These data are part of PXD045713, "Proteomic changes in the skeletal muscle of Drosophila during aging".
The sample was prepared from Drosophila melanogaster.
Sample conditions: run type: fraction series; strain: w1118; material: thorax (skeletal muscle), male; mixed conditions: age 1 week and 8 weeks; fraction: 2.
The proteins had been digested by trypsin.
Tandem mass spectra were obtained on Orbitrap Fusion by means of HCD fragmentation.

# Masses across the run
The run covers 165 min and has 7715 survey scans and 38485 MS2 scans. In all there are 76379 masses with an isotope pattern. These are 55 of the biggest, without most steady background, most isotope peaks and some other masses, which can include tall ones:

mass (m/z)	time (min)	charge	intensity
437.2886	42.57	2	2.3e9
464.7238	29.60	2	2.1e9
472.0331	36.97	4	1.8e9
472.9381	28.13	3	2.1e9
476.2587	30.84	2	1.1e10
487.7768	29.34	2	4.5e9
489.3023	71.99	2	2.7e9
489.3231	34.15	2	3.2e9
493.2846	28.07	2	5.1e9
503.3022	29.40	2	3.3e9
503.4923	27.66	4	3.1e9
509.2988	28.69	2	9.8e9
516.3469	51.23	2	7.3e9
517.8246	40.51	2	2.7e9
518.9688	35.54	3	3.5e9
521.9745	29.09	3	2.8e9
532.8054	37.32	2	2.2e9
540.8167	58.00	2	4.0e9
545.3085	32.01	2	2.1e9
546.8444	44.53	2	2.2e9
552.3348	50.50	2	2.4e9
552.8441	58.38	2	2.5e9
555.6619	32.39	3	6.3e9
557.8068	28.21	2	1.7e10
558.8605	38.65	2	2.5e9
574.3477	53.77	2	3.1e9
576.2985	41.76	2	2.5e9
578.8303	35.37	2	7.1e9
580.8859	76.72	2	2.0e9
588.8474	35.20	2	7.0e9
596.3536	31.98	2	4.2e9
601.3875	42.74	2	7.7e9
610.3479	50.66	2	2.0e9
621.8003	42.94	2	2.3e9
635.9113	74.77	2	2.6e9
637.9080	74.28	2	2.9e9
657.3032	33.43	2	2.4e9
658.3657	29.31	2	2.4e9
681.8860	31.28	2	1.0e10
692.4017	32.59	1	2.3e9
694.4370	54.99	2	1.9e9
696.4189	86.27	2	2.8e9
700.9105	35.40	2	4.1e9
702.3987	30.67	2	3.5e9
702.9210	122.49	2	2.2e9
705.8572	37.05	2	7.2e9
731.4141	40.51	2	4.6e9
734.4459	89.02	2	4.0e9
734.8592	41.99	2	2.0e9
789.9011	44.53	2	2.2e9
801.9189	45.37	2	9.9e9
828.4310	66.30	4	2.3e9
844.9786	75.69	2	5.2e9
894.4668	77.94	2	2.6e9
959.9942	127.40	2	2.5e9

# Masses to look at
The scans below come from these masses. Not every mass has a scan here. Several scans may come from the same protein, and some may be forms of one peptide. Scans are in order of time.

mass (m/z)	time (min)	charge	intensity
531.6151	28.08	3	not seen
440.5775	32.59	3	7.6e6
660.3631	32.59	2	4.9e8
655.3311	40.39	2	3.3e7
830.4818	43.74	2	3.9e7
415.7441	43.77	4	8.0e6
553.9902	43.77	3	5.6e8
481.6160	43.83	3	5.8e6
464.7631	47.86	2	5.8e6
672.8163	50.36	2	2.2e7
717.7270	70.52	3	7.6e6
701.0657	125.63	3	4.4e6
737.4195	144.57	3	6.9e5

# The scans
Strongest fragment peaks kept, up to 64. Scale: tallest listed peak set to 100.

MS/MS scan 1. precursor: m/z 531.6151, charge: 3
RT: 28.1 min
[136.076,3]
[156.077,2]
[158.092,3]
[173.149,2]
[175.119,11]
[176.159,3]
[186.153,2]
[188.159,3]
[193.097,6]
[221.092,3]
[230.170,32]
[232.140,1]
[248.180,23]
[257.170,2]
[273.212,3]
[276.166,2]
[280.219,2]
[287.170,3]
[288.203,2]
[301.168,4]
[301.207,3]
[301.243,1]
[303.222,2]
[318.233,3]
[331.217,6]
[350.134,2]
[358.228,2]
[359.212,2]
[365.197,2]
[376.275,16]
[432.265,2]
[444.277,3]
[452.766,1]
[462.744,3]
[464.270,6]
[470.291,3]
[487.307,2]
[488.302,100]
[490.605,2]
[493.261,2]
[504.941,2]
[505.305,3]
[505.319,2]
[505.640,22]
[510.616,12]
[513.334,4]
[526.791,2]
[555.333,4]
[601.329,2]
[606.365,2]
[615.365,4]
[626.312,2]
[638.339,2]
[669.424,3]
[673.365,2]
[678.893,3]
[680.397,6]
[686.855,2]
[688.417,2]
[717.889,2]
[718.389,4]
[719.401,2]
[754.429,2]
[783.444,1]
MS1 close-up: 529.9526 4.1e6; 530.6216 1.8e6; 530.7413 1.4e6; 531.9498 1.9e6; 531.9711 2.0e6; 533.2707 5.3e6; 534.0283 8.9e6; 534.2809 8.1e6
Proposed peptide: (tmt)-AYHAGEETEK(tmt)
Match confidence: 85%
Source protein: RE72291p (GM130, Q8IGK8)
Fragment assignments: 136.076 = imm Y; 230.170 = whole tag; 273.212 = a1; 301.168 = b3(2+); 301.207 = b1; 365.197 = b5(2+); 376.275 = y1; 464.270 = b2; 487.307 = y2-H2O; 505.319 = y2; 601.329 = b3; 606.365 = y3

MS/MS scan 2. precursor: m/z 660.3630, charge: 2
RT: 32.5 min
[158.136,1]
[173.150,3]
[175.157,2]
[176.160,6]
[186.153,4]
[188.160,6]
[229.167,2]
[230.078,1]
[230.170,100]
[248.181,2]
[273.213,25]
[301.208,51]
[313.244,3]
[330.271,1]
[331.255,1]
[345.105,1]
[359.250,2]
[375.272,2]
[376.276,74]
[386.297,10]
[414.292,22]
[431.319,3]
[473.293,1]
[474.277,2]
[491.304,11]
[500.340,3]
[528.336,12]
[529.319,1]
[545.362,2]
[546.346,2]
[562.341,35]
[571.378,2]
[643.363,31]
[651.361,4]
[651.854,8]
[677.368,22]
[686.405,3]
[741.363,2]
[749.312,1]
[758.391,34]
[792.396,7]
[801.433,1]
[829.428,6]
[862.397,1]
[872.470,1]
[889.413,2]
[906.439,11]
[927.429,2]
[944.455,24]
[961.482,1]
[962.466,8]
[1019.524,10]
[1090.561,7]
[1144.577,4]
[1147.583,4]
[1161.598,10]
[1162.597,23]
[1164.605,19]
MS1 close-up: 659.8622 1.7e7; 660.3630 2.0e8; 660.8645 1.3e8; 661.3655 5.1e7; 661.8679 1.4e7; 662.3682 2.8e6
Proposed peptide: (tmt)-ALNDDADK(tmt)
Match confidence: 99%
Source protein: Short stop, isoform H (shot, A1Z9J3)
Fragment assignments: 230.078 = int. ND; 230.170 = whole tag; 273.213 = a1; 301.208 = b1; 345.105 = int. NDD; 359.250 = y1-NH3; 376.276 = y1; 386.297 = a2; 414.292 = b2; 473.293 = y2-H2O; 474.277 = y2-NH3; 491.304 = y2; 500.340 = a3; 528.336 = b3; 562.341 = y3; 643.363 = b4; 651.361 = prec-H2O(2+); 651.854 = prec-NH3(2+); 677.368 = y4; 741.363 = b5-NH3; 758.391 = b5; 792.396 = y5; 801.433 = a6; 829.428 = b6; 889.413 = y6-NH3; 906.439 = y6; 927.429 = b7-NH3; 944.455 = b7; 1019.524 = y7

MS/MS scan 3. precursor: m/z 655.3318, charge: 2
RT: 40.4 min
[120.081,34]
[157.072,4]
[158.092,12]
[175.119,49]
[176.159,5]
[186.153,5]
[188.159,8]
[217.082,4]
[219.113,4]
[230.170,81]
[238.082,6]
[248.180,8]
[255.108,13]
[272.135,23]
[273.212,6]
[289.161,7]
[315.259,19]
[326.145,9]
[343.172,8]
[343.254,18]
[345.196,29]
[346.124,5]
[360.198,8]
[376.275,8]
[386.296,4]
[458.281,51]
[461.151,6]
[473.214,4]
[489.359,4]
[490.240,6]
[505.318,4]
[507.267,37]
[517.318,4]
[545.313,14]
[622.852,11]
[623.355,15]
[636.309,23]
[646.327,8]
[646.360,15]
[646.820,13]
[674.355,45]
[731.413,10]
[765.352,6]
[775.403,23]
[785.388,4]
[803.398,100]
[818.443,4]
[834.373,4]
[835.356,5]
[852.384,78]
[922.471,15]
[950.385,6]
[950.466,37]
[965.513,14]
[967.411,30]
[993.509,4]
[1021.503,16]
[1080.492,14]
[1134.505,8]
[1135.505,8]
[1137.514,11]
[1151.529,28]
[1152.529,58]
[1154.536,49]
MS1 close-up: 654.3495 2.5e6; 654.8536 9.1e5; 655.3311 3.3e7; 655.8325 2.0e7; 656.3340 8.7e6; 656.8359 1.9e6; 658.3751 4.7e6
Proposed peptide: (tmt)-LDSEEFANR
Match confidence: 99%
Source protein: RE72291p (GM130, Q8IGK8)
Fragment assignments: 120.081 = imm F; 158.092 = y1-NH3; 175.119 = y1; 217.082 = int. SE; 219.113 = int. FA; 230.170 = whole tag; 272.135 = y2-NH3; 289.161 = y2; 315.259 = a1; 343.172 = y3-NH3; 343.254 = b1; 346.124 = int. SEE; 360.198 = y3; 458.281 = b2; 461.151 = int. DSEE; 490.240 = y4-NH3; 507.267 = y4; 517.318 = a3; 545.313 = b3; 636.309 = y5; 646.327 = prec-H2O(2+); 646.360 = a4; 646.820 = prec-NH3(2+); 674.355 = b4; 765.352 = y6; 775.403 = a5; 785.388 = b5-H2O; 803.398 = b5; 834.373 = y7-H2O; 835.356 = y7-NH3; 852.384 = y7; 922.471 = a6; 950.385 = y8-NH3; 950.466 = b6; 967.411 = y8; 993.509 = a7; 1021.503 = b7

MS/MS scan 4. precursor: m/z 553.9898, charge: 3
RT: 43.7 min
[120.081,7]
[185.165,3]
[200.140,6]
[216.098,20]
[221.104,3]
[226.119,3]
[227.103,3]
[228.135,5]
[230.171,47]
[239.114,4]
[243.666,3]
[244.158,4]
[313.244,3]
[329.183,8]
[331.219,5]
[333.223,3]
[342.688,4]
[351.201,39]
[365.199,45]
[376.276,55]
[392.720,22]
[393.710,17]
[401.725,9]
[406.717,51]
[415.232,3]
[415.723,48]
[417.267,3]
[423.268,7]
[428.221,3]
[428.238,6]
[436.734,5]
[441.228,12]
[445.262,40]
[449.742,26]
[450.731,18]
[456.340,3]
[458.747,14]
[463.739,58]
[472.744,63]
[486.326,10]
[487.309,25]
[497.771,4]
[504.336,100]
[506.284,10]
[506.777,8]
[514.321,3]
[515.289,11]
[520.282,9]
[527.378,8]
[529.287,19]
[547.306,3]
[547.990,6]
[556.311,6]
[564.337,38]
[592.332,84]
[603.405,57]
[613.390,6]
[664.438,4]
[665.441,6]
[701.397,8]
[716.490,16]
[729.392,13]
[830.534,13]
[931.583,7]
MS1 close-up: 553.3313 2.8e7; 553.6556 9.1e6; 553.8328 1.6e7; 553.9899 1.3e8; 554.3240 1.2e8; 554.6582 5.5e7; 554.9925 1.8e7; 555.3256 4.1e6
Proposed peptide: (tmt)-TNFHTNLVQK(tmt)
Match confidence: 99%
Source protein: Short stop, isoform H (shot, A1Z9J3)
Fragment assignments: 120.081 = imm F; 200.140 = int. NL-CO; 216.098 = int. TN; 221.104 = int. HT-H2O; 228.135 = int. NL; 230.171 = whole tag; 239.114 = int. HT; 244.158 = y2-NH3(2+); 329.183 = int. TNL; 331.219 = b1; 365.199 = b4(2+); 376.276 = y1; 406.717 = b5-H2O(2+); 415.723 = b5(2+); 417.267 = a2; 428.238 = b2-NH3; 445.262 = b2; 463.739 = b6-H2O(2+); 472.744 = b6(2+); 486.326 = y2-H2O; 487.309 = y2-NH3; 504.336 = y2; 520.282 = b7-H2O(2+); 529.287 = b7(2+); 547.990 = prec-H2O(3+); 564.337 = a3; 592.332 = b3; 603.405 = y3; 701.397 = a4; 716.490 = y4; 729.392 = b4; 830.534 = y5; 931.583 = y6

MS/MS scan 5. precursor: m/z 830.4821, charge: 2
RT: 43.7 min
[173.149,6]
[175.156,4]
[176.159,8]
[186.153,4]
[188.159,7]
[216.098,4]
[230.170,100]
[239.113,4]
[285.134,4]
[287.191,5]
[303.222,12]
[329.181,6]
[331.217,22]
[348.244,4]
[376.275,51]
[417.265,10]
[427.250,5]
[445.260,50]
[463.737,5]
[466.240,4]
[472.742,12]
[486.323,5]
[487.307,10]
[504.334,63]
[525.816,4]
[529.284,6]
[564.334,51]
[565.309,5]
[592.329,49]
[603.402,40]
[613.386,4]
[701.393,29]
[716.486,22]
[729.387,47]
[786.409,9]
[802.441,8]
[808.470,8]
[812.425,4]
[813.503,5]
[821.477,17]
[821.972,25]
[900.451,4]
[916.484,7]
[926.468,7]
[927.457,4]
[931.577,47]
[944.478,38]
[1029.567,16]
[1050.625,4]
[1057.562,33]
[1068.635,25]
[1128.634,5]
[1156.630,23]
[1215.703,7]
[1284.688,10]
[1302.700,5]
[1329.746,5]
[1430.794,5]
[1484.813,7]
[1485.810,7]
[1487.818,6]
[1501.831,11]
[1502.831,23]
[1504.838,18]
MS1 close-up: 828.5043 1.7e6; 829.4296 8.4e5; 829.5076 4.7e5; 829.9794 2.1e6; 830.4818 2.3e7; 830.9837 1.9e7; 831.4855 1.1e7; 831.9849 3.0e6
Same neutral mass as scan 4, in a different charge state and at about the same time. Recurring here: scan 4's b4, b6(2+), b7(2+), y1, y2, y3, y4 and y6.
Proposed peptide: (tmt)-TNFHTNLVQK(tmt)
Match confidence: 99%
Source protein: Short stop, isoform H (shot, A1Z9J3)
Fragment assignments: 216.098 = int. TN; 230.170 = whole tag; 239.113 = int. HT; 285.134 = int. FH; 303.222 = a1; 329.181 = int. TNL; 331.217 = b1; 376.275 = y1; 417.265 = a2; 427.250 = b2-H2O; 445.260 = b2; 463.737 = b6-H2O(2+); 466.240 = int. HTNL; 472.742 = b6(2+); 486.323 = y2-H2O; 487.307 = y2-NH3; 504.334 = y2; 525.816 = y7-H2O(2+); 529.284 = b7(2+); 564.334 = a3; 592.329 = b3; 603.402 = y3; 701.393 = a4; 716.486 = y4; 729.387 = b4; 812.425 = b5-H2O; 813.503 = y5-NH3; 821.477 = prec-H2O(2+); 821.972 = prec-NH3(2+); 916.484 = a6; 926.468 = b6-H2O; 927.457 = b6-NH3; 931.577 = y6; 944.478 = b6; 1029.567 = a7; 1050.625 = y7-H2O; 1057.562 = b7; 1068.635 = y7; 1128.634 = a8; 1156.630 = b8; 1215.703 = y8; 1284.688 = b9; 1329.746 = y9

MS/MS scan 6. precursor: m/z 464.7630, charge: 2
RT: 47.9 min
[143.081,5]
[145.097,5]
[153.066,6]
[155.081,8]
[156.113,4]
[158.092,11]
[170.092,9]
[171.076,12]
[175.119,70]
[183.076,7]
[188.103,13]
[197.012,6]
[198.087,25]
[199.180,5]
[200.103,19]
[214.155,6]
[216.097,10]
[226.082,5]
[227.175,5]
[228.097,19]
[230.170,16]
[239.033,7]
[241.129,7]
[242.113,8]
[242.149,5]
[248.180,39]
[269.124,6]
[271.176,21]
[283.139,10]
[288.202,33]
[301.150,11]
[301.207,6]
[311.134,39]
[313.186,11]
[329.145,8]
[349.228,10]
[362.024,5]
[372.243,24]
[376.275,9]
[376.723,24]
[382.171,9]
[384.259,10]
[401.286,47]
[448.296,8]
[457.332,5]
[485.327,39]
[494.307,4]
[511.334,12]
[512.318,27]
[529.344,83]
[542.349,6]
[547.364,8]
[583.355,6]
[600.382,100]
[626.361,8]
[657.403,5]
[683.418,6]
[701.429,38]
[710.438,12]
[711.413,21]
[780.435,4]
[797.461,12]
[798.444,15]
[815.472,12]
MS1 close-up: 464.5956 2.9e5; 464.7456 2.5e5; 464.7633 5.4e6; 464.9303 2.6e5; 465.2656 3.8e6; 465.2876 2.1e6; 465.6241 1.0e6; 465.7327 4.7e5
Proposed peptide: (ac)-ANTAQLLR
Match confidence: 99%
Source protein: Transporter (Dmel\CG10804, B7Z122)
Fragment assignments: 158.092 = y1-NH3; 175.119 = y1; 188.103 = int. NT-CO; 198.087 = int. NT-H2O; 199.180 = int. LL-CO; 200.103 = a2; 214.155 = int. QL-CO; 216.097 = int. NT; 227.175 = int. LL; 228.097 = b2; 242.149 = int. QL; 271.176 = y2-NH3; 288.202 = y2; 301.150 = a3; 311.134 = b3-H2O; 313.186 = int. AQL; 329.145 = b3; 382.171 = b4-H2O; 384.259 = y3-NH3; 401.286 = y3; 511.334 = y4-H2O; 512.318 = y4-NH3; 529.344 = y4; 583.355 = y5-NH3; 600.382 = y5; 683.418 = y6-H2O; 701.429 = y6; 797.461 = y7-H2O; 798.444 = y7-NH3; 815.472 = y7

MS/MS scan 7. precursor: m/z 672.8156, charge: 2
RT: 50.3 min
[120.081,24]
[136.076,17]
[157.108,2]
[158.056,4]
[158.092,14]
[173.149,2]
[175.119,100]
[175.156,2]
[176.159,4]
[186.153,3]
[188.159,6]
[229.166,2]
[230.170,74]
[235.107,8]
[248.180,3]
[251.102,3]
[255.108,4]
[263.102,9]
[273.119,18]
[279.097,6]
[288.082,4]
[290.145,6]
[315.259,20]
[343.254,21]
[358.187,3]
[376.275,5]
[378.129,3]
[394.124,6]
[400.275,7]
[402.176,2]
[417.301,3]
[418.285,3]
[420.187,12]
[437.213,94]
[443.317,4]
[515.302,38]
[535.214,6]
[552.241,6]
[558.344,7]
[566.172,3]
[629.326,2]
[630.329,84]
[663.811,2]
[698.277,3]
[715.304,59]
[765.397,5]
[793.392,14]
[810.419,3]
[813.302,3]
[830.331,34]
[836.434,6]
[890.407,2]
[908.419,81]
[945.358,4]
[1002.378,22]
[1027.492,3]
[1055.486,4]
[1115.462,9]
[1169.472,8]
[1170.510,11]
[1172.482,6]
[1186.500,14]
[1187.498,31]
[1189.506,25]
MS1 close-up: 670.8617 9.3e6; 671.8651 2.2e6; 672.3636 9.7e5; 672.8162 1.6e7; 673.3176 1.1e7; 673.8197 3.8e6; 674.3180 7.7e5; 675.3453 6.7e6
Proposed peptide: (tmt)-LGDDYDFDR
Match confidence: 99%
Source protein: Signal recognition particle receptor subunit alpha homolog (SrpRalpha, Q9U5L1)
Fragment assignments: 120.081 = imm F; 136.076 = imm Y; 157.108 = y1-H2O; 158.092 = y1-NH3; 175.119 = y1; 230.170 = whole tag; 235.107 = int. DF-CO; 251.102 = int. DY-CO; 263.102 = int. DF; 273.119 = y2-NH3; 279.097 = int. DY; 288.082 = int. GDD; 290.145 = y2; 315.259 = a1; 343.254 = b1; 378.129 = int. DFD; 394.124 = int. DDY; 400.275 = b2; 420.187 = y3-NH3; 437.213 = y3; 515.302 = b3; 535.214 = y4-NH3; 552.241 = y4; 630.329 = b4; 663.811 = prec-H2O(2+); 698.277 = y5-NH3; 715.304 = y5; 765.397 = a5; 793.392 = b5; 813.302 = y6-NH3; 830.331 = y6; 890.407 = b6-H2O; 908.419 = b6; 945.358 = y7; 1002.378 = y8; 1027.492 = a7; 1055.486 = b7; 1170.510 = b8

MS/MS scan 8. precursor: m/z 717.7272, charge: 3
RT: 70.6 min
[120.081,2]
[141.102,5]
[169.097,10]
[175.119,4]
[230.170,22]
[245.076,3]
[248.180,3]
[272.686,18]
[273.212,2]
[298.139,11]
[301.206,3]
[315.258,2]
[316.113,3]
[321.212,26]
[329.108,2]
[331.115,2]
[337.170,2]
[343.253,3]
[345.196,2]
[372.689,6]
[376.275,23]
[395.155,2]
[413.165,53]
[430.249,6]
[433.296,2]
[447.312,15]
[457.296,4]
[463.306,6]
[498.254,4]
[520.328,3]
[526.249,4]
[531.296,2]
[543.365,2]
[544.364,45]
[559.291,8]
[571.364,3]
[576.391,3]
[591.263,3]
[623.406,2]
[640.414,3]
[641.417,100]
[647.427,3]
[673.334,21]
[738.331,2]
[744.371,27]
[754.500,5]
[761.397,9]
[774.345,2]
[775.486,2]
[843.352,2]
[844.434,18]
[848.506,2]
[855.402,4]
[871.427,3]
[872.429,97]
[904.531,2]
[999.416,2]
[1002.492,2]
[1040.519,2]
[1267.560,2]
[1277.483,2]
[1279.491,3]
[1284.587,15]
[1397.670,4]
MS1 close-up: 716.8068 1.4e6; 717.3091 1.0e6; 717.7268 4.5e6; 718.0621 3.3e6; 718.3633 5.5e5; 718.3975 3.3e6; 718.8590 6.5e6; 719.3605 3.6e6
Proposed peptide: (tmt)-AEENAQPAEDLLPPAK(tmt)
Match confidence: 99%
Source protein: Short stop, isoform H (shot, A1Z9J3)
Fragment assignments: 141.102 = int. PA-CO; 169.097 = int. PA; 230.170 = whole tag; 245.076 = int. ED; 272.686 = y3(2+); 273.212 = a1; 298.139 = int. PAE; 301.206 = b1; 316.113 = int. AED; 321.212 = y4(2+); 376.275 = y1; 413.165 = int. PAED; 430.249 = b2; 447.312 = y2; 526.249 = int. PAEDL; 531.296 = a3; 544.364 = y3; 559.291 = b3; 623.406 = y4-H2O; 641.417 = y4; 673.334 = b4; 744.371 = b5; 754.500 = y5; 844.434 = a6; 855.402 = b6-NH3; 872.429 = b6; 1040.519 = b8; 1267.560 = b10-NH3; 1284.587 = b10; 1397.670 = b11

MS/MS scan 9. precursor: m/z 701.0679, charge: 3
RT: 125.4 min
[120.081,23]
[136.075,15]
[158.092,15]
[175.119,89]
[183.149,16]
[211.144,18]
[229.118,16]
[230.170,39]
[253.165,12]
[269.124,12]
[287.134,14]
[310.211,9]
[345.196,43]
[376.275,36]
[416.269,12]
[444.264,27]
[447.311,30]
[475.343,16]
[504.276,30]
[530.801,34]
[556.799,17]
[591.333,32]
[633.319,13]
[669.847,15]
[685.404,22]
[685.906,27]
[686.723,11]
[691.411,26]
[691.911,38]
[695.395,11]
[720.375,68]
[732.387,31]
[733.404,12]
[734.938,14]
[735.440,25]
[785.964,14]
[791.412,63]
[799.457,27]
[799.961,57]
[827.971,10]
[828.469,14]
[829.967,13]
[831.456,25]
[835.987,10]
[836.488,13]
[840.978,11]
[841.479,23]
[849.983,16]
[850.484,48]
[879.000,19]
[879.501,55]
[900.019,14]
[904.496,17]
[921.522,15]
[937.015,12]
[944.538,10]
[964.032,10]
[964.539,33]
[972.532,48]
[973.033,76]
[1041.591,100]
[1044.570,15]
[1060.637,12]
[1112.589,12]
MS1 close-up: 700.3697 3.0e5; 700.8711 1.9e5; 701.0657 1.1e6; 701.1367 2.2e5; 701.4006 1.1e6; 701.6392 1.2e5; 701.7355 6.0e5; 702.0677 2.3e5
Proposed peptide: (tmt)-DVFEALRPLVVETVER
Match confidence: 99%
Source protein: IP09938p (Jhbp11, Q9VB77)
Fragment assignments: 120.081 = imm F; 158.092 = y1-NH3; 175.119 = y1; 183.149 = int. PL-CO; 211.144 = int. PL; 229.118 = int. VE; 230.170 = whole tag; 287.134 = y2-NH3; 310.211 = int. PLV; 345.196 = b1; 416.269 = a2; 444.264 = b2; 504.276 = y4; 530.801 = b7(2+); 591.333 = b3; 633.319 = y5; 685.404 = b10(2+); 685.906 = b10(2+)+i; 691.411 = y12(2+); 691.911 = y12(2+)+i; 695.395 = prec-NH3(3+); 720.375 = b4; 732.387 = y6; 734.938 = b11(2+); 791.412 = b5; 799.457 = b12(2+); 831.456 = y7; 840.978 = b13-H2O(2+); 849.983 = b13(2+); 879.000 = y15(2+); 904.496 = b6; 944.538 = y8; 964.032 = b15(2+); 1041.591 = y9

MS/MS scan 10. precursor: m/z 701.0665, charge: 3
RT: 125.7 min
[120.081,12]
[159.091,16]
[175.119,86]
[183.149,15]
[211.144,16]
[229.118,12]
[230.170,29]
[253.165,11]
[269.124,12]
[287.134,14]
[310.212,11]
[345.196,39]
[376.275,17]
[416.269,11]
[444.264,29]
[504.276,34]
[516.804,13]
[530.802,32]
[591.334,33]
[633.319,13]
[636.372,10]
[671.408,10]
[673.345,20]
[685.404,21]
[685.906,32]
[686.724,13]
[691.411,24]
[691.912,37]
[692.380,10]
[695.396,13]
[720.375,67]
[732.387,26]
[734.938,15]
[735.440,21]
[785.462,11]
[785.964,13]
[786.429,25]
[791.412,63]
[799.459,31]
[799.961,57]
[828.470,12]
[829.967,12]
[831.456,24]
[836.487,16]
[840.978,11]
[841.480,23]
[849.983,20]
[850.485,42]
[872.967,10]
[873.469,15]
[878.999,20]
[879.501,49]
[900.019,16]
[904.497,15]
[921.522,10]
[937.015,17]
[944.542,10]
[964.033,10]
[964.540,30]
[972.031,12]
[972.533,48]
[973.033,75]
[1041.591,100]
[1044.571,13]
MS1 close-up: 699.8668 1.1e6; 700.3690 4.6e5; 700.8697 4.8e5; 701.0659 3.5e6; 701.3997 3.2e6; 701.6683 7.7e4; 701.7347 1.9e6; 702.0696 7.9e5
Same precursor as scan 9 and at about the same time. Recurring here: scan 9's y4, y5, y6, y7, y8, y9, y12(2+) and y15(2+).
Proposed peptide: (tmt)-DVFEALRPLVVETVER
Match confidence: 99%
Source protein: IP09938p (Jhbp11, Q9VB77)
Fragment assignments: 120.081 = imm F; 175.119 = y1; 183.149 = int. PL-CO; 211.144 = int. PL; 229.118 = int. VE; 230.170 = whole tag; 287.134 = y2-NH3; 310.212 = int. PLV; 345.196 = b1; 416.269 = a2; 444.264 = b2; 504.276 = y4; 530.802 = b7(2+); 591.334 = b3; 633.319 = y5; 685.404 = b10(2+); 685.906 = b10(2+)+i; 691.411 = y12(2+); 691.912 = y12(2+)+i; 692.380 = a4; 695.396 = prec-NH3(3+); 720.375 = b4; 732.387 = y6; 734.938 = b11(2+); 735.440 = b11(2+)+i; 791.412 = b5; 799.459 = b12(2+); 799.961 = b12(2+)+i; 831.456 = y7; 840.978 = b13-H2O(2+); 849.983 = b13(2+); 878.999 = y15(2+); 904.497 = b6; 944.542 = y8; 964.033 = b15(2+); 1041.591 = y9

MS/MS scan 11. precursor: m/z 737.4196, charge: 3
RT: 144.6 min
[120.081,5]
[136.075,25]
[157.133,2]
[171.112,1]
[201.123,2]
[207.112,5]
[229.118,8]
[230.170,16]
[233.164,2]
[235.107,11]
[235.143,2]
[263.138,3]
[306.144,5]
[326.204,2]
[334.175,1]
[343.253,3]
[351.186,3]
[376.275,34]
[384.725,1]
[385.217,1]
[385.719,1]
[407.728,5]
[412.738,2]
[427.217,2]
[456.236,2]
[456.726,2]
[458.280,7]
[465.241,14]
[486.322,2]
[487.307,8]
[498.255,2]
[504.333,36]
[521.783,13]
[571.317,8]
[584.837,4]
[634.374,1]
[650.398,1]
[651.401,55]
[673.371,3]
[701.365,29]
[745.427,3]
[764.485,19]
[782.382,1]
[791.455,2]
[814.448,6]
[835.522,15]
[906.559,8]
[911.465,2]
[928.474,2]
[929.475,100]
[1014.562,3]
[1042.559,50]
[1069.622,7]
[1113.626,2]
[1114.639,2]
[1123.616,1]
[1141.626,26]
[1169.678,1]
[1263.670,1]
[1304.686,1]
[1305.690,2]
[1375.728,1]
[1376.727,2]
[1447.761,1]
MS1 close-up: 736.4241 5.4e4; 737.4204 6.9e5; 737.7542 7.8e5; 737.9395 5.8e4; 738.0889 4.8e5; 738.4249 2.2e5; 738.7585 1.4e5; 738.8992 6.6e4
Proposed peptide: (tmt)-LDNELDLVYAAIFQK(tmt)
Match confidence: 99%
Source protein: Signal recognition particle receptor subunit alpha homolog (SrpRalpha, Q9U5L1)
Fragment assignments: 120.081 = imm F; 136.075 = imm Y; 201.123 = int. LD-CO; 207.112 = int. YA-CO; 229.118 = int. LD; 230.170 = whole tag; 235.107 = int. YA; 235.143 = int. VY-CO; 263.138 = int. VY; 306.144 = int. YAA; 326.204 = y3(2+); 334.175 = int. VYA; 343.253 = b1; 376.275 = y1; 458.280 = b2; 486.322 = y2-H2O; 487.307 = y2-NH3; 504.333 = y2; 634.374 = y3-NH3; 651.401 = y3; 673.371 = a4; 701.365 = b4; 764.485 = y4; 814.448 = b5; 835.522 = y5; 906.559 = y6; 911.465 = b6-H2O; 929.475 = b6; 1014.562 = a7; 1042.559 = b7; 1069.622 = y7; 1113.626 = a8; 1114.639 = a8+i; 1123.616 = b8-H2O; 1141.626 = b8; 1304.686 = b9; 1305.690 = b9+i; 1375.728 = b10; 1376.727 = b10+i

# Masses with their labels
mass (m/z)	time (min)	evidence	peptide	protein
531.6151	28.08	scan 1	(tmt)-AYHAGEETEK(tmt)	GM130
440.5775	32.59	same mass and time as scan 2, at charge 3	(tmt)-ALNDDADK(tmt)	shot
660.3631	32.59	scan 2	(tmt)-ALNDDADK(tmt)	shot
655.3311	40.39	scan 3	(tmt)-LDSEEFANR	GM130
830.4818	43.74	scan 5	(tmt)-TNFHTNLVQK(tmt)	shot
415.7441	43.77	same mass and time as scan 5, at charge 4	(tmt)-TNFHTNLVQK(tmt)	shot
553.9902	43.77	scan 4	(tmt)-TNFHTNLVQK(tmt)	shot
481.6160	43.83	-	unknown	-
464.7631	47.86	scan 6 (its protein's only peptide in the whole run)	(ac)-ANTAQLLR	Transporter (B7Z122) (rests on one peptide)
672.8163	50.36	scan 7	(tmt)-LGDDYDFDR	SrpRalpha
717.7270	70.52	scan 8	(tmt)-AEENAQPAEDLLPPAK(tmt)	shot
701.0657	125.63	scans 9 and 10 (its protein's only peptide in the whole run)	(tmt)-DVFEALRPLVVETVER	Jhbp11 (rests on one peptide)
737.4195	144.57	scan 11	(tmt)-LDNELDLVYAAIFQK(tmt)	SrpRalpha

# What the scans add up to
- Scans 1 and 3: 2 peptides of RE72291p (GM130, Q8IGK8). These scans cover residues 504-512 and 570-579 of its 840 residues.
- Scans 2, 4, 5 and 8: 3 peptides of Short stop, isoform H (shot, A1Z9J3). These scans cover residues 169-184, 553-562 and 994-1001 of its 8805 residues.
- Scans 7 and 11: 2 peptides of Signal recognition particle receptor subunit alpha homolog (SrpRalpha, Q9U5L1). These scans cover residues 59-73 and 100-108 of its 614 residues.